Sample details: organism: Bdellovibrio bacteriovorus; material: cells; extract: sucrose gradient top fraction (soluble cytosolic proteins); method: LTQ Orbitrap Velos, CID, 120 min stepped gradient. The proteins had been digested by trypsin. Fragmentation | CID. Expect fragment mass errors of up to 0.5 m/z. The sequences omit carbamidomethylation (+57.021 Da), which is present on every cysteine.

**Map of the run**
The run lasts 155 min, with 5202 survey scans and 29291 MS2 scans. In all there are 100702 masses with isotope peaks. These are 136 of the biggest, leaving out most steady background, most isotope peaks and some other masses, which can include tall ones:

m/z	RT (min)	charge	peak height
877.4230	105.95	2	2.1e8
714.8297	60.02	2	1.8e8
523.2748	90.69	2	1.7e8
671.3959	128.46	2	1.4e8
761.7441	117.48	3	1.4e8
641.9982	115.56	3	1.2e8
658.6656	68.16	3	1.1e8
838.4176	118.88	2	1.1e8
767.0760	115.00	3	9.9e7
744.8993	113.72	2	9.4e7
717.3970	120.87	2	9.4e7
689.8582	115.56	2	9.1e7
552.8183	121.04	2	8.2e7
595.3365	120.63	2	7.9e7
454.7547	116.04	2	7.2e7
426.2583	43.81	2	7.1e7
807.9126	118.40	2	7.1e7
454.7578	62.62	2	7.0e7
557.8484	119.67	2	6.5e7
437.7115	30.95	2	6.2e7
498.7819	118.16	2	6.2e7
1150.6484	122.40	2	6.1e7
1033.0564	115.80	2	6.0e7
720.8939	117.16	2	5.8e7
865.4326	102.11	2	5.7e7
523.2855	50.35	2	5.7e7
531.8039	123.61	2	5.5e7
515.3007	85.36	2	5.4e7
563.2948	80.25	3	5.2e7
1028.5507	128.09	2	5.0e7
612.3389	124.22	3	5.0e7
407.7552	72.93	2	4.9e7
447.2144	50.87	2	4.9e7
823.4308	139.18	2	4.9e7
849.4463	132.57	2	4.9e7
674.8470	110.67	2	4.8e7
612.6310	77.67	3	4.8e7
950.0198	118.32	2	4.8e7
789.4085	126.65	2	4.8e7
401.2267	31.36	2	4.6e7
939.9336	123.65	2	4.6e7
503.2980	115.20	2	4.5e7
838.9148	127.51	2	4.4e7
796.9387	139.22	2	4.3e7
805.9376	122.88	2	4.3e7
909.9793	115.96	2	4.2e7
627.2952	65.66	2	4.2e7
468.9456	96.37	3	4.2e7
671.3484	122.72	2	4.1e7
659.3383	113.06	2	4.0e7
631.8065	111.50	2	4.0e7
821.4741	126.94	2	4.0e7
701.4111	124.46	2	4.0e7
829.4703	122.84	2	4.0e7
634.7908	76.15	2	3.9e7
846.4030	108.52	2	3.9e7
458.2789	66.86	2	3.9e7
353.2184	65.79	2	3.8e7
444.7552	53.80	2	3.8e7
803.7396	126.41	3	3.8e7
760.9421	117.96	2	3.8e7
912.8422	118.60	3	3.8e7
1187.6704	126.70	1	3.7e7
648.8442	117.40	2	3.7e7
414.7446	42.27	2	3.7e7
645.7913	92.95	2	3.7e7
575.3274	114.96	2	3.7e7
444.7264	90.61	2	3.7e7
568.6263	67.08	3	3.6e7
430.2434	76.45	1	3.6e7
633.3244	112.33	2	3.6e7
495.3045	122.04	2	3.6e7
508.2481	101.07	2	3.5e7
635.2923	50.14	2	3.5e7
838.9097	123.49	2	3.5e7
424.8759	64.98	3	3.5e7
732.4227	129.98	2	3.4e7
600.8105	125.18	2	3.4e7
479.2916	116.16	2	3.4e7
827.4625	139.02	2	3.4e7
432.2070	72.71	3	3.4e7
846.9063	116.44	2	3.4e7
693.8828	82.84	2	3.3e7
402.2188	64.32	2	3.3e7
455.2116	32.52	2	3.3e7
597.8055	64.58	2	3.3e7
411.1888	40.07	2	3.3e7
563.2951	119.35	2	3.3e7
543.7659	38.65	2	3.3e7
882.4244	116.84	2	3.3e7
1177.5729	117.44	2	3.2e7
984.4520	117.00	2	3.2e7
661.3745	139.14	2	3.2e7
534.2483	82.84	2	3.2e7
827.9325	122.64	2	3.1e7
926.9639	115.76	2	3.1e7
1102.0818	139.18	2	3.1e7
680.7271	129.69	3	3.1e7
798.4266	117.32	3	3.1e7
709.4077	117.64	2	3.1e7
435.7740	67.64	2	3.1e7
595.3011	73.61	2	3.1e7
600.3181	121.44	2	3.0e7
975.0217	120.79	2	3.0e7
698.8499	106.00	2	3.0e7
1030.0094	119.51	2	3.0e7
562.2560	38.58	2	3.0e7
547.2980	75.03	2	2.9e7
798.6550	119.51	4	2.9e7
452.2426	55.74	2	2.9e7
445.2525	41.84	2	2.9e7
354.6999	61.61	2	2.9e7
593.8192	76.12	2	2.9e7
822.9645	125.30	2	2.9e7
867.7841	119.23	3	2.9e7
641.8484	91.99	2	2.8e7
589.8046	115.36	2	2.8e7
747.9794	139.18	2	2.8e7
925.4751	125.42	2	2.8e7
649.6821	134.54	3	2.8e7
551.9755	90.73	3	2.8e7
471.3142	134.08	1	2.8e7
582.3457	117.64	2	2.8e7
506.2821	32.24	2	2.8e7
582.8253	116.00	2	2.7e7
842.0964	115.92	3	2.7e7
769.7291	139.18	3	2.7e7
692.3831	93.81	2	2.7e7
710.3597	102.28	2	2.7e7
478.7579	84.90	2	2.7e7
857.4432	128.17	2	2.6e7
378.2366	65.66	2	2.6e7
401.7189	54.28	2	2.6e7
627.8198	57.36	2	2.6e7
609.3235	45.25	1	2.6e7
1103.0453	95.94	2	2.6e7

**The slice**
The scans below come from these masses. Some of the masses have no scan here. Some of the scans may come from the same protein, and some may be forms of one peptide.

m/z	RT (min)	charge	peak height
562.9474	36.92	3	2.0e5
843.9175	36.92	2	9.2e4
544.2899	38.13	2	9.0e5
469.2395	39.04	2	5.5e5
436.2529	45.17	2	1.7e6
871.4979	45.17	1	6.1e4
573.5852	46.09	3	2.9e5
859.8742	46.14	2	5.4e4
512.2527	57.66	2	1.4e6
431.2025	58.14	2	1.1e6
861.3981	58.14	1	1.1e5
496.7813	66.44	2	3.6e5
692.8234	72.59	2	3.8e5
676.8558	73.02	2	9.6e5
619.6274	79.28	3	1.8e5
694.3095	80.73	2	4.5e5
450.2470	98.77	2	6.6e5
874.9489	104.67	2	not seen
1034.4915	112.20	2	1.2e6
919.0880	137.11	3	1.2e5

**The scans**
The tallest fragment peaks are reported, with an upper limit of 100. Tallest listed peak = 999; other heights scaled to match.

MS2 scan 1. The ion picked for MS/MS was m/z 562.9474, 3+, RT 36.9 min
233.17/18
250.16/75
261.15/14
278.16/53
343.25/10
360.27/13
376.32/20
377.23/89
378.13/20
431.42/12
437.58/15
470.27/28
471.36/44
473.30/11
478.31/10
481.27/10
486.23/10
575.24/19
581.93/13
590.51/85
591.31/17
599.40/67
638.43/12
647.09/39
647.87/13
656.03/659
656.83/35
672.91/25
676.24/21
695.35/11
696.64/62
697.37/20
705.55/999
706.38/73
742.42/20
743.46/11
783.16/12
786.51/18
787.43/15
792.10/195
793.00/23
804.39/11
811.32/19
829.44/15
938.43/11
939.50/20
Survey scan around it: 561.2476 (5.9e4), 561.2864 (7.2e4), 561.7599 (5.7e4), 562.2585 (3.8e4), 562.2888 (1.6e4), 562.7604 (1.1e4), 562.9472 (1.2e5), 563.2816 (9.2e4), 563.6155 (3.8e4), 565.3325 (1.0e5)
Peptide matches:
1. NYVLQQHQTAQNSR - confident
Source protein: Adventurous gliding motility protein U (agmU, Q6MPL7)
Labelled peaks:
250.16	a2
278.16	b2
377.23	b3
378.13	b3 iso1
471.36	y8^2+
590.51	y10-H2O^2+ or a5
599.40	y10^2+
656.03	y11^2+
676.24	y6
696.64	y12-H2O^2+
705.55	y12^2+

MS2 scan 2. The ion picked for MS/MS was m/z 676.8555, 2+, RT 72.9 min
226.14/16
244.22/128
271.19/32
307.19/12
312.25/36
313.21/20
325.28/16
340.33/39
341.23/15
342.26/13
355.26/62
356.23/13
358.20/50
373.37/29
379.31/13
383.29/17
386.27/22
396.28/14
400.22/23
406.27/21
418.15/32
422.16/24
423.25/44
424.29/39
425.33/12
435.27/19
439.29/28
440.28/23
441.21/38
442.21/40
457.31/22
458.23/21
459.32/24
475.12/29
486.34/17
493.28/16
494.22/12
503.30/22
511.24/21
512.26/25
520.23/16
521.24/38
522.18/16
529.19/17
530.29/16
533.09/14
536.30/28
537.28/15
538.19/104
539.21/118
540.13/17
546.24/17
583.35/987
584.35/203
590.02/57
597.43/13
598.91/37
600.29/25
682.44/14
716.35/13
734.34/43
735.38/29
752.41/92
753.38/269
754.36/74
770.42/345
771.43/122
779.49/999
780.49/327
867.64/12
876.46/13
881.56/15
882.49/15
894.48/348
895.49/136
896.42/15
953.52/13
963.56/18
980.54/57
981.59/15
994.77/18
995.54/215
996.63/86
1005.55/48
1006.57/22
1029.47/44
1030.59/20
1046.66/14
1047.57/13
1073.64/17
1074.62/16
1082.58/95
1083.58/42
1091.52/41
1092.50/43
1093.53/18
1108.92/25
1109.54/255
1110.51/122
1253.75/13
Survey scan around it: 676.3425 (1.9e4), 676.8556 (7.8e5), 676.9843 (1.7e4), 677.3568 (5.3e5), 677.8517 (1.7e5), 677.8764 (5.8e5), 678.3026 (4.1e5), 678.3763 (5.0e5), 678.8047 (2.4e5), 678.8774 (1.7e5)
Peptide matches:
1. VGNSTDPVPLEPK - confident
Source protein: Adventurous gliding motility protein U (agmU, Q6MPL7)
Labelled peaks:
244.22	y2
271.19	b3
355.26	y3-H2O
358.20	b4
373.37	y3
441.21	b5-H2O
442.21	b5-NH3
459.32	b5
583.35	y5
584.35	y5 iso1
598.91	y11^2+
752.41	b8-H2O
753.38	b8-NH3
754.36	b8-NH3 iso1
770.42	b8
771.43	b8 iso1
779.49	y7
780.49	y7 iso1
894.48	y8
895.49	y8 iso1
980.54	b10
981.59	b10 iso1
995.54	y9
996.63	y9 iso1
1082.58	y10
1083.58	y10 iso1
1091.52	b11-H2O
1092.50	b11-NH3
1093.53	b11-NH3 iso1
1109.54	b11
1110.51	b11 iso1

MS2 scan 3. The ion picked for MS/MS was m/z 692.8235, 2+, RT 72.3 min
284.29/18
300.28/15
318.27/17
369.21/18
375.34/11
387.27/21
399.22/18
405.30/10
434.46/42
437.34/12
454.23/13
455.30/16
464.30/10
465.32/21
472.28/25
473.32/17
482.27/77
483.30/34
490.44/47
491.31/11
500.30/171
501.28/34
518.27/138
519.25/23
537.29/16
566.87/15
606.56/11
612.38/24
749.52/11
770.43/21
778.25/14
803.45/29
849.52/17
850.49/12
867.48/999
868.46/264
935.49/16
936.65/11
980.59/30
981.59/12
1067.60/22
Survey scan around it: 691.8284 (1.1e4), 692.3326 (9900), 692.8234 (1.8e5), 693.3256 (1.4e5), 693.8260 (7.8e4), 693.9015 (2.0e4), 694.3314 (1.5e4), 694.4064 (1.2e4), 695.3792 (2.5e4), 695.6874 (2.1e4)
Peptide matches:
1. TDTSLPSANM(ox)GFK - tentative
2. TDTSLPASNM(ox)GFK - tentative
More than one sequence is compatible with the scan.
Source protein: Adventurous gliding motility protein U (agmU, Q6MPL7), if the peptide is right
Labelled peaks (top candidate):
387.27	b4-H2O
434.46	y8^2+
490.44	a5
500.30	b5-H2O
518.27	b5
519.25	b5 iso1
612.38	y5
770.43	y7
867.48	y8
868.46	y8 iso1
980.59	y9
981.59	y9 iso1
1067.60	y10

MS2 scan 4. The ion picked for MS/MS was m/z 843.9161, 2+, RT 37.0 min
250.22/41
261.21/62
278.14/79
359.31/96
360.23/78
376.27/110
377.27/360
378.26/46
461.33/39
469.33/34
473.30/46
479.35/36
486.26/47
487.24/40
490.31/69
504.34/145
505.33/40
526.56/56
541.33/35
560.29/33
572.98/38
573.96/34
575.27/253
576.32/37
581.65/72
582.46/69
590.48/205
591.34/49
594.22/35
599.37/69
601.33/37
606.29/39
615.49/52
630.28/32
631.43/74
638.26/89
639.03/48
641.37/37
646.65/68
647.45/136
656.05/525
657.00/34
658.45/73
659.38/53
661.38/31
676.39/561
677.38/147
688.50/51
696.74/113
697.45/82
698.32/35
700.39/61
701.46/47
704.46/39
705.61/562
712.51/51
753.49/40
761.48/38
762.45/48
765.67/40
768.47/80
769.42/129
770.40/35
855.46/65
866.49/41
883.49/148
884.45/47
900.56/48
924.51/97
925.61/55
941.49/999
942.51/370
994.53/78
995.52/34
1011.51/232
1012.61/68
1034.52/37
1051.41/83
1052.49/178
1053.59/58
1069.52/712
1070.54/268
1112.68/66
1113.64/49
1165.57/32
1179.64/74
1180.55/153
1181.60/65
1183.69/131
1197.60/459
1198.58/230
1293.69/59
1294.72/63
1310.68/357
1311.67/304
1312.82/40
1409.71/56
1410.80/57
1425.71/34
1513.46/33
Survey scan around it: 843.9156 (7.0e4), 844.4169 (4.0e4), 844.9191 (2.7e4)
The same neutral mass as scan 1, at another charge and at about the same time. The peaks in common include scan 1's b2, b3, y6, y10^2+, y11^2+ and y12^2+.
Peptide matches:
1. NYVLQQHQTAQNSR - confident
Source protein: Adventurous gliding motility protein U (agmU, Q6MPL7)
Labelled peaks:
250.22	a2
261.21	b2-NH3
278.14	b2
359.31	b3-H2O or y3-NH3
376.27	y3
377.27	b3
378.26	b3 iso1
473.30	b4-NH3
486.26	y4-H2O
490.31	b4
504.34	y4
505.33	y4 iso1
575.27	y5
576.32	y5 iso1
590.48	y10-H2O^2+ or a5
599.37	y10^2+
601.33	b5-NH3
656.05	y11^2+
658.45	y6-H2O
676.39	y6
677.38	y6 iso1
705.61	y12^2+
855.46	a7
866.49	b7-NH3
883.49	b7
884.45	b7 iso1
924.51	y8-NH3
925.61	y8-NH3 iso1
941.49	y8
942.51	y8 iso1
994.53	b8-NH3
995.52	b8-NH3 iso1
1011.51	b8
1012.61	b8 iso1
1052.49	y9-NH3
1053.59	y9-NH3 iso1
1069.52	y9
1070.54	y9 iso1
1112.68	b9
1113.64	b9 iso1
1165.57	b10-H2O
1179.64	y10-H2O
1180.55	y10-NH3
1181.60	y10-NH3 iso1
1183.69	b10
1197.60	y10
1198.58	y10 iso1
1294.72	b11-NH3
1310.68	y11
1409.71	y12
1410.80	y12 iso1
1425.71	b12

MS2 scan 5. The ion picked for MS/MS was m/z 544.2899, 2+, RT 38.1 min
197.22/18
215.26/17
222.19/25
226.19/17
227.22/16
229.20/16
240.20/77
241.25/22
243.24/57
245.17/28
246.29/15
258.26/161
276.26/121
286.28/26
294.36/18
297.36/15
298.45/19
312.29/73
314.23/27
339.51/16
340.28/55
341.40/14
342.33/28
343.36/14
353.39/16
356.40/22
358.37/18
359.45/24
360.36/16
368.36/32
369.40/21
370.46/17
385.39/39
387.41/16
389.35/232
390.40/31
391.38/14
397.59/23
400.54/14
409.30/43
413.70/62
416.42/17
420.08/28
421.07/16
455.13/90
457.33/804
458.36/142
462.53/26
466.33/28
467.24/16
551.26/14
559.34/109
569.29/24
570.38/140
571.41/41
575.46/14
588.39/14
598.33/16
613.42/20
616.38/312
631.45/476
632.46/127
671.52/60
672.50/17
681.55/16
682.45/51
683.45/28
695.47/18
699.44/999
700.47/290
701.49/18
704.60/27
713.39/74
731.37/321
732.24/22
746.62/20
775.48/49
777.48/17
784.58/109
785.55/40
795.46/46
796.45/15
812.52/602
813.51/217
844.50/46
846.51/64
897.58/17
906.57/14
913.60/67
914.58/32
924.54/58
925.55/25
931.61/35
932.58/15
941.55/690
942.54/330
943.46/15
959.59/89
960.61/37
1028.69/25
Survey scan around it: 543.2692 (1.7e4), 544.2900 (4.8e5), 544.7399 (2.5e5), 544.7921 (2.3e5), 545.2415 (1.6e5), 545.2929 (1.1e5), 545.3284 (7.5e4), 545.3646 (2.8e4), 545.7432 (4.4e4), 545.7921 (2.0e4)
Peptide matches:
1. RGQDLELEK - confident
Source protein: Adventurous gliding motility protein U (agmU, Q6MPL7)
Labelled peaks:
258.26	y2-H2O
276.26	y2
314.23	a3
342.33	b3
389.35	y3
390.40	y3 iso1
457.33	b4
458.36	b4 iso1
466.33	y8^2+
570.38	b5
571.41	b5 iso1
631.45	y5
632.46	y5 iso1
682.45	b6-NH3
683.45	b6-NH3 iso1
699.44	b6
700.47	b6 iso1
746.62	y6
784.58	a7
795.46	b7-NH3
796.45	b7-NH3 iso1
812.52	b7
813.51	b7 iso1
924.54	b8-NH3
925.55	b8-NH3 iso1
931.61	y8
932.58	y8 iso1
941.55	b8
942.54	b8 iso1

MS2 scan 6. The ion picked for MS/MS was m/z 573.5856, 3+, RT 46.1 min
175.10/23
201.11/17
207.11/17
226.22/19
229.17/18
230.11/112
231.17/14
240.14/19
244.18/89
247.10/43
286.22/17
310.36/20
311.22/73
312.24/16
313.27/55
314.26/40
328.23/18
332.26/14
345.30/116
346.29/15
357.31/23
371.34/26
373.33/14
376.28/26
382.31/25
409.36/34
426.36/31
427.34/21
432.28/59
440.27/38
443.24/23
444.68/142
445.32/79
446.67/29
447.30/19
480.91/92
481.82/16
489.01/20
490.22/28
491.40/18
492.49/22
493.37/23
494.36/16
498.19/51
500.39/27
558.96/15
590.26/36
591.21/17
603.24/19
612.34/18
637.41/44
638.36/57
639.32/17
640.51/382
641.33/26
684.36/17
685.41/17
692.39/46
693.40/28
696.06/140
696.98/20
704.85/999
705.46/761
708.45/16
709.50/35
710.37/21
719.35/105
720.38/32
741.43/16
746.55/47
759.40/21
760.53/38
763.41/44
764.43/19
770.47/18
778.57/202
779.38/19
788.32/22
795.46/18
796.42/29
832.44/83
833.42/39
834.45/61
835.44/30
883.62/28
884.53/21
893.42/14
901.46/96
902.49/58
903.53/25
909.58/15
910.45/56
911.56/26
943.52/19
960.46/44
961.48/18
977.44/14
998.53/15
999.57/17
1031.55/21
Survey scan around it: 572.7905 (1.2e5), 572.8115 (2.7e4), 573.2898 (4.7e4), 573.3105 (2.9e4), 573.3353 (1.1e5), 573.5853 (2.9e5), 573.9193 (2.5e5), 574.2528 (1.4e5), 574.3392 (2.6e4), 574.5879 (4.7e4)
Peptide matches:
1. YM(ox)EYVEAGGRDQER - confident
Source protein: Adventurous gliding motility protein U (agmU, Q6MPL7)
Labelled peaks:
175.10	y1
311.22	b2
409.36	y7^2+
432.28	y3
440.27	b3
444.68	y8^2+
640.51	y11^2+
696.06	y12-H2O^2+
704.85	y12^2+
760.53	y6
778.57	y13^2+

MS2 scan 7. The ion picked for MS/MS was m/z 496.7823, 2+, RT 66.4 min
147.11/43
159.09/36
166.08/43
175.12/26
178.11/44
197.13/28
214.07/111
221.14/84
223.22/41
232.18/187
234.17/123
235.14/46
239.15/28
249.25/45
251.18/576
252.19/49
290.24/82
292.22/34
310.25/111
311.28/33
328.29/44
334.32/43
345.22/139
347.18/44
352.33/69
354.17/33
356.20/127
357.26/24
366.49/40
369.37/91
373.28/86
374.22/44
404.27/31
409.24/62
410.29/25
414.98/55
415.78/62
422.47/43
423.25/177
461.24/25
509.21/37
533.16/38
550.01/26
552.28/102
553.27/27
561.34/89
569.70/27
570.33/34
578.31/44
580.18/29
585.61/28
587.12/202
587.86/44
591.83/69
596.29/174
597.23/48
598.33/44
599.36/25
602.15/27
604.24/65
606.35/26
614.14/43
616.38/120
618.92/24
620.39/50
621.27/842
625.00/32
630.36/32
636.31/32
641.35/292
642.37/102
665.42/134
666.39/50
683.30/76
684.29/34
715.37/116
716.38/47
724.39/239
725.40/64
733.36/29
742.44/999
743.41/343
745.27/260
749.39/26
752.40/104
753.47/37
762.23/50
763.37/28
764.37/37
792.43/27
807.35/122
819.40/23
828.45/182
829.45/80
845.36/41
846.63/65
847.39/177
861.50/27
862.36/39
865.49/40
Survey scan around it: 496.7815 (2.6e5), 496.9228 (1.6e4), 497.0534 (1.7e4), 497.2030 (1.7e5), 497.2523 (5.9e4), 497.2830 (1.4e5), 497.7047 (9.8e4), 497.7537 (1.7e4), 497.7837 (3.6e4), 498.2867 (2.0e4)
Peptide matches:
1. LHTFALYK - fairly confident
Source protein: Adventurous gliding motility protein U (agmU, Q6MPL7)
Labelled peaks:
147.11	y1
223.22	a2
234.17	b2-NH3
251.18	b2
292.22	y2-H2O
310.25	y2
423.25	y3
552.28	b5-H2O
553.27	b5-H2O iso1
570.33	b5
641.35	y5
642.37	y5 iso1
665.42	b6-H2O
666.39	b6-H2O iso1
724.39	y6-H2O
742.44	y6
743.41	y6 iso1
828.45	b7-H2O
829.45	b7-H2O iso1
861.50	y7-H2O

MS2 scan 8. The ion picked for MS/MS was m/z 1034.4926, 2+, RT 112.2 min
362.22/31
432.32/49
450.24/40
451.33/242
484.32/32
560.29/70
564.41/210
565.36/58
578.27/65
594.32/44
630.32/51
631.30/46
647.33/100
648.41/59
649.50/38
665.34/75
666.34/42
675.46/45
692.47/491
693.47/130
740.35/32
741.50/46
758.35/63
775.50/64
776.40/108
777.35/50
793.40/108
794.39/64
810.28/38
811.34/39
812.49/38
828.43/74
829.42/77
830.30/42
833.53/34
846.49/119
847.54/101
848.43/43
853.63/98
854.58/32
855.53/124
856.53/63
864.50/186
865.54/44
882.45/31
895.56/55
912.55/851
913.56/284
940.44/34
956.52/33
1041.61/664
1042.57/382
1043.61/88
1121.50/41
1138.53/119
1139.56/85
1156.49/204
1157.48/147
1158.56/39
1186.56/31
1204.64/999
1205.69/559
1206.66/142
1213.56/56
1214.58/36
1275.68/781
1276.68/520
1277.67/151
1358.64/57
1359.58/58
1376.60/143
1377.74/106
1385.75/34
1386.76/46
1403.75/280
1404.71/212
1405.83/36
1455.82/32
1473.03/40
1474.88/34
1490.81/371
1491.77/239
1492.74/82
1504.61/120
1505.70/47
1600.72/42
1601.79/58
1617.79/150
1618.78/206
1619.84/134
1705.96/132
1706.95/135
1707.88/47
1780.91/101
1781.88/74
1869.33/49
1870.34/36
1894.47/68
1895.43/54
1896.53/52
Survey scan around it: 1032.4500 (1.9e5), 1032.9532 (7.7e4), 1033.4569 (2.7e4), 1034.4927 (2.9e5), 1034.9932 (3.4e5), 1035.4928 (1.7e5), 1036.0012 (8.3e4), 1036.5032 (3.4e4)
Peptide matches:
1. AQYSQSQAYEGYQLYLR - confident
Source protein: Adventurous gliding motility protein U (agmU, Q6MPL7)
Labelled peaks:
432.32	b4-H2O
450.24	b4
451.33	y3
560.29	b5-H2O
564.41	y4
565.36	y4 iso1
578.27	b5
647.33	b6-H2O
665.34	b6
666.34	b6 iso1
675.46	y5-NH3
692.47	y5
693.47	y5 iso1
775.50	b7-H2O
776.40	b7-NH3
777.35	b7-NH3 iso1
793.40	b7
794.39	b7 iso1
846.49	b8-H2O
853.63	y14^2+
855.53	y6
856.53	y6 iso1
864.50	b8
865.54	b8 iso1
895.56	y7-NH3
912.55	y7
913.56	y7 iso1
1041.61	y8
1042.57	y8 iso1
1138.53	b10-H2O
1156.49	b10
1157.48	b10 iso1
1186.56	y9-H2O
1204.64	y9
1205.69	y9 iso1
1213.56	b11
1214.58	b11 iso1
1275.68	y10
1276.68	y10 iso1
1358.64	b12-H2O
1359.58	b12-NH3
1376.60	b12
1377.74	b12 iso1
1385.75	y11-H2O
1386.76	y11-NH3
1403.75	y11
1404.71	y11 iso1
1490.81	y12
1491.77	y12 iso1
1504.61	b13
1505.70	b13 iso1
1600.72	b14-NH3
1601.79	y13-NH3
1617.79	b14
1618.78	y13
1619.84	y13 iso1
1705.96	y14
1706.95	y14 iso1
1780.91	b15
1781.88	b15 iso1

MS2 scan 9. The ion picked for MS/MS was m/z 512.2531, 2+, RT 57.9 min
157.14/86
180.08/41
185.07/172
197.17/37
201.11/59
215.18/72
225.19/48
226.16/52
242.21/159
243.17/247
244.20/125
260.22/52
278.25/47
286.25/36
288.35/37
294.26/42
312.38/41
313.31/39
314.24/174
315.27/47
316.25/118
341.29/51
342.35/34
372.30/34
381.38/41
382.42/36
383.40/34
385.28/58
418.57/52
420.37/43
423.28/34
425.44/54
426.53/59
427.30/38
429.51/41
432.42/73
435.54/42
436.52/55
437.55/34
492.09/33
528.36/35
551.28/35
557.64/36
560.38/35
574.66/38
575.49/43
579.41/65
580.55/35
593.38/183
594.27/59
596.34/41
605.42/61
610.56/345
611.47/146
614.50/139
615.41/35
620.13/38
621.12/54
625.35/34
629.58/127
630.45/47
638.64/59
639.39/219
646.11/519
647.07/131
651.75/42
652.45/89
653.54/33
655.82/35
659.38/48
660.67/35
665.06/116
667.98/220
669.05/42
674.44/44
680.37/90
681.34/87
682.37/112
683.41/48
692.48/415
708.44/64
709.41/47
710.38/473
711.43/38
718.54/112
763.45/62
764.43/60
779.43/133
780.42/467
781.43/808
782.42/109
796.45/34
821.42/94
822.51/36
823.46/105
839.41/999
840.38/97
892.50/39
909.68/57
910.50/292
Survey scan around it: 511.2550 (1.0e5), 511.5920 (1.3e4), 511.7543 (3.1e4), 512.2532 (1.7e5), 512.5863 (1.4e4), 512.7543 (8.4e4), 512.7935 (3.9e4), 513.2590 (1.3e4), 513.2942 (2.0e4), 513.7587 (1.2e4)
Peptide matches:
1. LAEAEDTFK - confident
Source protein: Adventurous gliding motility protein U (agmU, Q6MPL7)
Labelled peaks:
157.14	a2
185.07	b2
286.25	a3
294.26	y2
314.24	b3
385.28	b4
639.39	y5
710.38	y6
711.43	y6 iso1
821.42	y7-H2O
839.41	y7
840.38	y7 iso1
892.50	y8-H2O
910.50	y8

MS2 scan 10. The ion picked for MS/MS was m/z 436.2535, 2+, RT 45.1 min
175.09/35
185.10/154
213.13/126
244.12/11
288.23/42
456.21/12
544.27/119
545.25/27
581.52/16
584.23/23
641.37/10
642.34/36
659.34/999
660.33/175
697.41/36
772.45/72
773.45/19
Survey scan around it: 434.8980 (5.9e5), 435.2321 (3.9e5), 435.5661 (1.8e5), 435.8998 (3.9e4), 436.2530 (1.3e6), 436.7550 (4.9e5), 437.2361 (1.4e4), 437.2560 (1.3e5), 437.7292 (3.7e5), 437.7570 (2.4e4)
Peptide matches:
1. VLDQQIR - confident
Source protein: Adventurous gliding motility protein U (agmU, Q6MPL7)
Labelled peaks:
175.09	y1
185.10	a2
213.13	b2
288.23	y2
456.21	b4
544.27	y4
545.25	y4 iso1
584.23	b5
641.37	y5-H2O
642.34	y5-NH3
659.34	y5
660.33	y5 iso1
697.41	b6
772.45	y6
773.45	y6 iso1

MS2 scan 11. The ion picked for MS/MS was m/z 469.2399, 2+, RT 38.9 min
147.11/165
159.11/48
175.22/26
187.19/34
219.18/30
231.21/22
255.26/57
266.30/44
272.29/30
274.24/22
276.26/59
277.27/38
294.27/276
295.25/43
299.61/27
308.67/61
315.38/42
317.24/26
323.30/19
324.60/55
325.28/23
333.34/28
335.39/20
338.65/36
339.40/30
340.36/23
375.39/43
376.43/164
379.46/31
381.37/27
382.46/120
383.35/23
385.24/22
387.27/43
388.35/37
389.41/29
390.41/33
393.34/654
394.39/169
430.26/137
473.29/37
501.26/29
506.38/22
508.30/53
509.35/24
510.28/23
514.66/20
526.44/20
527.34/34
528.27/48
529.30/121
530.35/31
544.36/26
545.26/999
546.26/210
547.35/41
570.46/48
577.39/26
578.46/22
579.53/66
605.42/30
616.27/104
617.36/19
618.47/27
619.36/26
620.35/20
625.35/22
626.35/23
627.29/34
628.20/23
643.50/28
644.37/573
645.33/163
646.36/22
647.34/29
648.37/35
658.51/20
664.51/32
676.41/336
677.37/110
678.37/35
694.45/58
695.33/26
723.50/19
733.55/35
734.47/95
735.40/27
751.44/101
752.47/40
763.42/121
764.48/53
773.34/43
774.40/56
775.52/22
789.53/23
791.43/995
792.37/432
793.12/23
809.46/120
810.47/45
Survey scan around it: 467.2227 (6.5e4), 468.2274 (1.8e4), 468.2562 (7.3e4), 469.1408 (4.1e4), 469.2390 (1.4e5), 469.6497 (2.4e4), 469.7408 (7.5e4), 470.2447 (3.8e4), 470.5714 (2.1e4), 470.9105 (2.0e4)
Peptide matches:
1. DASRDVFK - confident
Source protein: Adventurous gliding motility protein U (agmU, Q6MPL7)
Labelled peaks:
147.11	y1
159.11	a2
187.19	b2
274.24	b3
276.26	y2-H2O
294.27	y2
376.43	y6^2+
393.34	y3
394.39	y3 iso1
430.26	b4
508.30	y4
509.35	y4 iso1
528.27	b5-NH3
545.26	b5
546.26	b5 iso1
626.35	b6-H2O
627.29	b6-NH3
644.37	b6
645.33	b6 iso1
664.51	y5
734.47	y6-NH3
735.40	y6-NH3 iso1
751.44	y6
752.47	y6 iso1
763.42	a7
774.40	b7-NH3
775.52	b7-NH3 iso1
791.43	b7
792.37	b7 iso1

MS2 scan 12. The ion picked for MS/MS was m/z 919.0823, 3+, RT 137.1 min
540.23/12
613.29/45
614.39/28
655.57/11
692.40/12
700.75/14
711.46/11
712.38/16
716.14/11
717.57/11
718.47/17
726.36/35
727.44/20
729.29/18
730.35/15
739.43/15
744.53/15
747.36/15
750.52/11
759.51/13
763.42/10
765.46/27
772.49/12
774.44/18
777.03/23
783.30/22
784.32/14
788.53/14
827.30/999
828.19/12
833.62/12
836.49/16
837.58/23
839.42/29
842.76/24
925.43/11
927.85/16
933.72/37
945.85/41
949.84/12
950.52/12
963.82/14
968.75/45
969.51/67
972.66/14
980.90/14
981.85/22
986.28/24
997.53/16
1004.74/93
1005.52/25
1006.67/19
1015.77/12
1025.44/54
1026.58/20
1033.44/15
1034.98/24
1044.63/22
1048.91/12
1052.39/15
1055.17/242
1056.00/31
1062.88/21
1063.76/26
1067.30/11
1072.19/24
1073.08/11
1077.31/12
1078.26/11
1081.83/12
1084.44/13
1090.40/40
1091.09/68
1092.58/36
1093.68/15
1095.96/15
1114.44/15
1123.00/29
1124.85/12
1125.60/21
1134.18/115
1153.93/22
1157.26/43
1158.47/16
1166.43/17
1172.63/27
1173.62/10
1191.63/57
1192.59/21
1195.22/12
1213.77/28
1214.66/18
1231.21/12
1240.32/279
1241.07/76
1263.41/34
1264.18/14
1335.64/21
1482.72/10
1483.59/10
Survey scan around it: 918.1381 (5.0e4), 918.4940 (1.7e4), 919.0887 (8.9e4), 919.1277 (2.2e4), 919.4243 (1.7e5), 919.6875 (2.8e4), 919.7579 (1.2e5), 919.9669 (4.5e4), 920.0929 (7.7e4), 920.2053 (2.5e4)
Peptide matches:
1. EFPDSATAADMHFYFGELLYDMGK - fairly confident
Source protein: Adventurous gliding motility protein U (agmU, Q6MPL7)
Labelled peaks:
613.29	y5
726.36	y6
727.44	y6 iso1
827.30	y22^3+
839.42	y7
1004.74	y17^2+
1025.44	y9
1026.58	y9 iso1
1055.17	y18^2+
1072.19	b19^2+
1134.18	y20^2+
1172.63	y10
1173.62	y10 iso1
1191.63	y21^2+
1240.32	y22^2+
1335.64	y11

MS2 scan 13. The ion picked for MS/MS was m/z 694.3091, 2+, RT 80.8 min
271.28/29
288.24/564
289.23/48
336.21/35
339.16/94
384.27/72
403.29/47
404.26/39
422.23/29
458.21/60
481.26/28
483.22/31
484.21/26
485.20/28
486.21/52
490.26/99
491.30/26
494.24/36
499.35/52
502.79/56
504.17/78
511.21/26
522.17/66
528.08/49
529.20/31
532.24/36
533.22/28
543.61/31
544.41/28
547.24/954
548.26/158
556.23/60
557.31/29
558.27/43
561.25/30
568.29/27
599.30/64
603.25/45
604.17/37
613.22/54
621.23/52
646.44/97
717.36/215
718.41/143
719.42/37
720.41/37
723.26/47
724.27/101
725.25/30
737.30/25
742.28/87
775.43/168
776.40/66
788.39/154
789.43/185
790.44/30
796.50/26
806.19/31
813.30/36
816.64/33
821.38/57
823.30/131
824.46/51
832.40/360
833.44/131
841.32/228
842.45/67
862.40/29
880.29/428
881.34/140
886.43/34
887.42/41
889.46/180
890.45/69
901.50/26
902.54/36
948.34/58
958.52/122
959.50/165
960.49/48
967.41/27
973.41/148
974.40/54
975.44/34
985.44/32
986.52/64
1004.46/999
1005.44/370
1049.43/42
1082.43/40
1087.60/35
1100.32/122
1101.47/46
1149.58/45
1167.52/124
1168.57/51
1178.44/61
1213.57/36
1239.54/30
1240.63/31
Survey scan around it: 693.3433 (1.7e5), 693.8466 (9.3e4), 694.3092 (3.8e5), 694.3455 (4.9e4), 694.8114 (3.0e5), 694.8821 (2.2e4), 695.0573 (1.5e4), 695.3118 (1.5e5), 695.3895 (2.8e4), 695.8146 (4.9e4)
Peptide matches:
1. GYYN(deam)GGEVGSDIR - confident
Source protein: Adventurous gliding motility protein U (agmU, Q6MPL7)
Labelled peaks:
288.24	y2
384.27	b3
403.29	y3
481.26	b4-H2O
490.26	y4
491.30	y4 iso1
547.24	y5
548.26	y5 iso1
556.23	b5
557.31	b5 iso1
613.22	b6
646.44	y6
724.27	b7-H2O
742.28	b7
775.43	y7
776.40	y7 iso1
823.30	b8-H2O
824.46	b8-H2O iso1
832.40	y8
833.44	y8 iso1
841.32	b8
842.45	b8 iso1
880.29	b9-H2O
889.46	y9
890.45	y9 iso1
967.41	b10-H2O
985.44	b10
986.52	y10-H2O
1004.46	y10
1005.44	y10 iso1
1082.43	b11-H2O
1100.32	b11
1101.47	b11 iso1
1149.58	y11-H2O
1167.52	y11
1168.57	y11 iso1
1213.57	b12

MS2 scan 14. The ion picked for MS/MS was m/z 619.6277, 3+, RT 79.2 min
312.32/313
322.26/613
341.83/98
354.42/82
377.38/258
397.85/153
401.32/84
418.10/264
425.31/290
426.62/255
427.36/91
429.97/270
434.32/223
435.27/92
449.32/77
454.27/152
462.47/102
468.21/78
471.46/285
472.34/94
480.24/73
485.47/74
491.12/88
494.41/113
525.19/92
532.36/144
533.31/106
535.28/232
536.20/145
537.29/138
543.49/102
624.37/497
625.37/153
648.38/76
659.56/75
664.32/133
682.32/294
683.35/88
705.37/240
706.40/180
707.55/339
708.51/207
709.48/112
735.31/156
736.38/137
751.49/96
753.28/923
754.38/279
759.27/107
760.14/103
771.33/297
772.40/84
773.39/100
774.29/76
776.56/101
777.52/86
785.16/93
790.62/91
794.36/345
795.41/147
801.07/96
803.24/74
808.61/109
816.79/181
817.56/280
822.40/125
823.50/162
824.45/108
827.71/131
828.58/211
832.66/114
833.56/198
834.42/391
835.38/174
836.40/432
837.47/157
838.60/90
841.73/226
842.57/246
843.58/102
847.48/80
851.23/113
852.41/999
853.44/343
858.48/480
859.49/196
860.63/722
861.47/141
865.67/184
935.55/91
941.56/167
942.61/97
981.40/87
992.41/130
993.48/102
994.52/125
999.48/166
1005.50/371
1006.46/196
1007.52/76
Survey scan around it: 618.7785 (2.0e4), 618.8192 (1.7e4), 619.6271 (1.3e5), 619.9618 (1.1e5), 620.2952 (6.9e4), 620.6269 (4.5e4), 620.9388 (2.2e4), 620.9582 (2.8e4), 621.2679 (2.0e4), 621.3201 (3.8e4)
Peptide matches:
1. HSDNVEAVFSM(ox)AQIHR - confident
Source protein: Adventurous gliding motility protein U (agmU, Q6MPL7)
Labelled peaks:
312.32	y2
341.83	b6^2+
425.31	y3
454.27	b4
624.37	y5
625.37	y5 iso1
664.32	b6-H2O
682.32	b6
683.35	b6 iso1
735.31	b7-H2O
753.28	b7
771.33	y6
772.40	y6 iso1
773.39	b14^2+
834.42	b8-H2O
835.38	b8-H2O iso1
852.41	b8
853.44	b8 iso1
858.48	y7
859.49	y7 iso1
860.63	y15^2+
999.48	b9
1005.50	y8
1006.46	y8 iso1

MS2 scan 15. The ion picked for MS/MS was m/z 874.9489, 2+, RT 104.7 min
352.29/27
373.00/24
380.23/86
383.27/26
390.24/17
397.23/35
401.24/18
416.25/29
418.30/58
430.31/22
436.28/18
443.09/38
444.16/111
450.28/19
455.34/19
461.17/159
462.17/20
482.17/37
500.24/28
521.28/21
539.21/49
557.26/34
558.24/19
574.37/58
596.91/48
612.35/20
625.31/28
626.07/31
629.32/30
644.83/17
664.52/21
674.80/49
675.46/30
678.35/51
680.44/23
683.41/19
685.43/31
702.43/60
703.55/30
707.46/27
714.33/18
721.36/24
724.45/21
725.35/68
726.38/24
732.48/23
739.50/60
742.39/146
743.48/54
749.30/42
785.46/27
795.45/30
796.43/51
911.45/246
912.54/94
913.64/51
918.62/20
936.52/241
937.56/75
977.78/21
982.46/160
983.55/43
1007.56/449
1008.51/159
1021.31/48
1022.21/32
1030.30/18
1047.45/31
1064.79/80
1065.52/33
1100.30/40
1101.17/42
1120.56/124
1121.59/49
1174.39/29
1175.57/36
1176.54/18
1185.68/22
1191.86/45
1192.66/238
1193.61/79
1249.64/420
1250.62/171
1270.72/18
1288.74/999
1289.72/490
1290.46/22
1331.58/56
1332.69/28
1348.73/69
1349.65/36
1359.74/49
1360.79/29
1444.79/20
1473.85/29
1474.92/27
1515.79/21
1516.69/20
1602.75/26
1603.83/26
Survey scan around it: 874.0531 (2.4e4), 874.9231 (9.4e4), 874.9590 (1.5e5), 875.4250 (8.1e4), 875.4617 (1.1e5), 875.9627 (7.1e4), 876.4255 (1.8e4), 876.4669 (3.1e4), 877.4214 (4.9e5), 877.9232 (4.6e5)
Peptide matches:
1. AGM(ox)NAPAIAAYQGVLASK - confident
Source protein: Adventurous gliding motility protein U (agmU, Q6MPL7)
Labelled peaks:
401.24	y4-NH3
418.30	y4
443.09	b5-H2O
444.16	b5-NH3
461.17	b5
462.17	b5 iso1
574.37	y6
612.35	b7-NH3
629.32	b7
680.44	y14^2+
685.43	y7-NH3
702.43	y7
703.55	y7 iso1
724.45	b8-H2O
725.35	b8-NH3
726.38	b8-NH3 iso1
742.39	b8
743.48	b8 iso1
795.45	b9-H2O
796.43	b9-NH3
936.52	y9
937.56	y9 iso1
1007.56	y10
1008.51	y10 iso1
1047.45	b11
1120.56	y11
1121.59	y11 iso1
1175.57	b12
1176.54	b12 iso1
1270.72	y13-H2O
1288.74	y13
1289.72	y13 iso1
1331.58	b14
1332.69	b14 iso1
1359.74	y14
1360.79	y14 iso1
1444.79	b15
1473.85	y15
1474.92	y15 iso1
1515.79	b16
1516.69	b16 iso1

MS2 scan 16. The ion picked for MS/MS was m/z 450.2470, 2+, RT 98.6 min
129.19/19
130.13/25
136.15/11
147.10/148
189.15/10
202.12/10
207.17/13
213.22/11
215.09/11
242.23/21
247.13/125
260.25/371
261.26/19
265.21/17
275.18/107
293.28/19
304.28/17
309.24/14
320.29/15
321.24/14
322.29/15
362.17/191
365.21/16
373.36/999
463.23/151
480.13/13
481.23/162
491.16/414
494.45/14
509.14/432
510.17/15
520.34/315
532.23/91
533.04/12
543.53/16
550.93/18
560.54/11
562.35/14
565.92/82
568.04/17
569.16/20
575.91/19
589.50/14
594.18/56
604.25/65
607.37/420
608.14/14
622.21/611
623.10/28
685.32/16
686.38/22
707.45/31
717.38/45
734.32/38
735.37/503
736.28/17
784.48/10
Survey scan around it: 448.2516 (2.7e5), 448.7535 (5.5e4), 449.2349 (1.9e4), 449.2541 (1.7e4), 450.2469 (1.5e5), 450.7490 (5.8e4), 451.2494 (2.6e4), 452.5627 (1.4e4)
Peptide matches:
1. EYSFLIK - confident
Source protein: Adventurous gliding motility protein U (agmU, Q6MPL7)
Labelled peaks:
130.13	y1-NH3
147.10	y1
242.23	y2-H2O
260.25	y2
275.18	b2-H2O
362.17	b3-H2O
373.36	y3
509.14	b4-H2O
510.17	b4-H2O iso1
520.34	y4
607.37	y5
622.21	b5-H2O
623.10	b5-H2O iso1
735.37	b6-H2O
736.28	b6-H2O iso1

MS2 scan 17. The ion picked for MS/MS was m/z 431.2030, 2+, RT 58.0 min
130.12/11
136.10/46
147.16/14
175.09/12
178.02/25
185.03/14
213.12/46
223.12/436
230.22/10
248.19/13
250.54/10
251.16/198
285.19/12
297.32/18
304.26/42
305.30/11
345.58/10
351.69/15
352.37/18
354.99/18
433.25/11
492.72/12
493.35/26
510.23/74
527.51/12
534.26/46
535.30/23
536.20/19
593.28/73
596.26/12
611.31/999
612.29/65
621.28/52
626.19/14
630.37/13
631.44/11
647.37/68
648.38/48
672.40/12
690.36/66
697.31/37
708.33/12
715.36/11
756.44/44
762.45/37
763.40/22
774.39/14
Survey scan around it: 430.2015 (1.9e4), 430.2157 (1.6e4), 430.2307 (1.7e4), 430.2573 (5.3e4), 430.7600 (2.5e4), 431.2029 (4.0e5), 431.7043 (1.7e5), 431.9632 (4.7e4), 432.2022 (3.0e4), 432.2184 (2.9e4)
Peptide matches:
1. SYTDFTK - confident
Source protein: Adventurous gliding motility protein U (agmU, Q6MPL7)
Labelled peaks:
136.10	immonium Y
223.12	a2
251.16	b2
493.35	y4-NH3
510.23	y4
593.28	y5-H2O
611.31	y5
612.29	y5 iso1
697.31	b6-H2O
756.44	y6-H2O

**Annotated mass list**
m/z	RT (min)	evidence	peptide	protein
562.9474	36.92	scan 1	NYVLQQHQTAQNSR	agmU
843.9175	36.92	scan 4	NYVLQQHQTAQNSR	agmU
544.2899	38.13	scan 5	RGQDLELEK	agmU
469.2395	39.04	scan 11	DASRDVFK	agmU
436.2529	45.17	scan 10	VLDQQIR	agmU
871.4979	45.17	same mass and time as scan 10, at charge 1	VLDQQIR	agmU
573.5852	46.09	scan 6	YM(ox)EYVEAGGRDQER	agmU
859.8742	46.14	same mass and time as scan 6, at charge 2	YM(ox)EYVEAGGRDQER	agmU
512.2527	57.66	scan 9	LAEAEDTFK	agmU
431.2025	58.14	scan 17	SYTDFTK	agmU
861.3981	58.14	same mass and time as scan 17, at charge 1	SYTDFTK	agmU
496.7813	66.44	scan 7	LHTFALYK	agmU
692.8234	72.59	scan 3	TDTSLPSANM(ox)GFK (only a guess)	agmU, if the peptide is right
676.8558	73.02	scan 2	VGNSTDPVPLEPK	agmU
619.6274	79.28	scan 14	HSDNVEAVFSM(ox)AQIHR	agmU
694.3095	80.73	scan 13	GYYN(deam)GGEVGSDIR	agmU
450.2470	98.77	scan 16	EYSFLIK	agmU
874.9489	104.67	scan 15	AGM(ox)NAPAIAAYQGVLASK	agmU
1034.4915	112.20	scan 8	AQYSQSQAYEGYQLYLR	agmU
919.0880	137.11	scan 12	EFPDSATAADMHFYFGELLYDMGK	agmU

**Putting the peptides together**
- Scans 1, 2, 4, 5, 6, 7, 8, 9, 10, 11, 12, 13, 14, 15, 16 and 17: 15 peptides of Adventurous gliding motility protein U (agmU, Q6MPL7). These scans cover residues 107-113, 261-267, 273-280, 375-382, 455-509, 555-567, 678-686, 722-739, 807-813, 818-833, 845-858, 910-918 and 1047-1059 of its 1066 residues. Scan 3 may belong here too.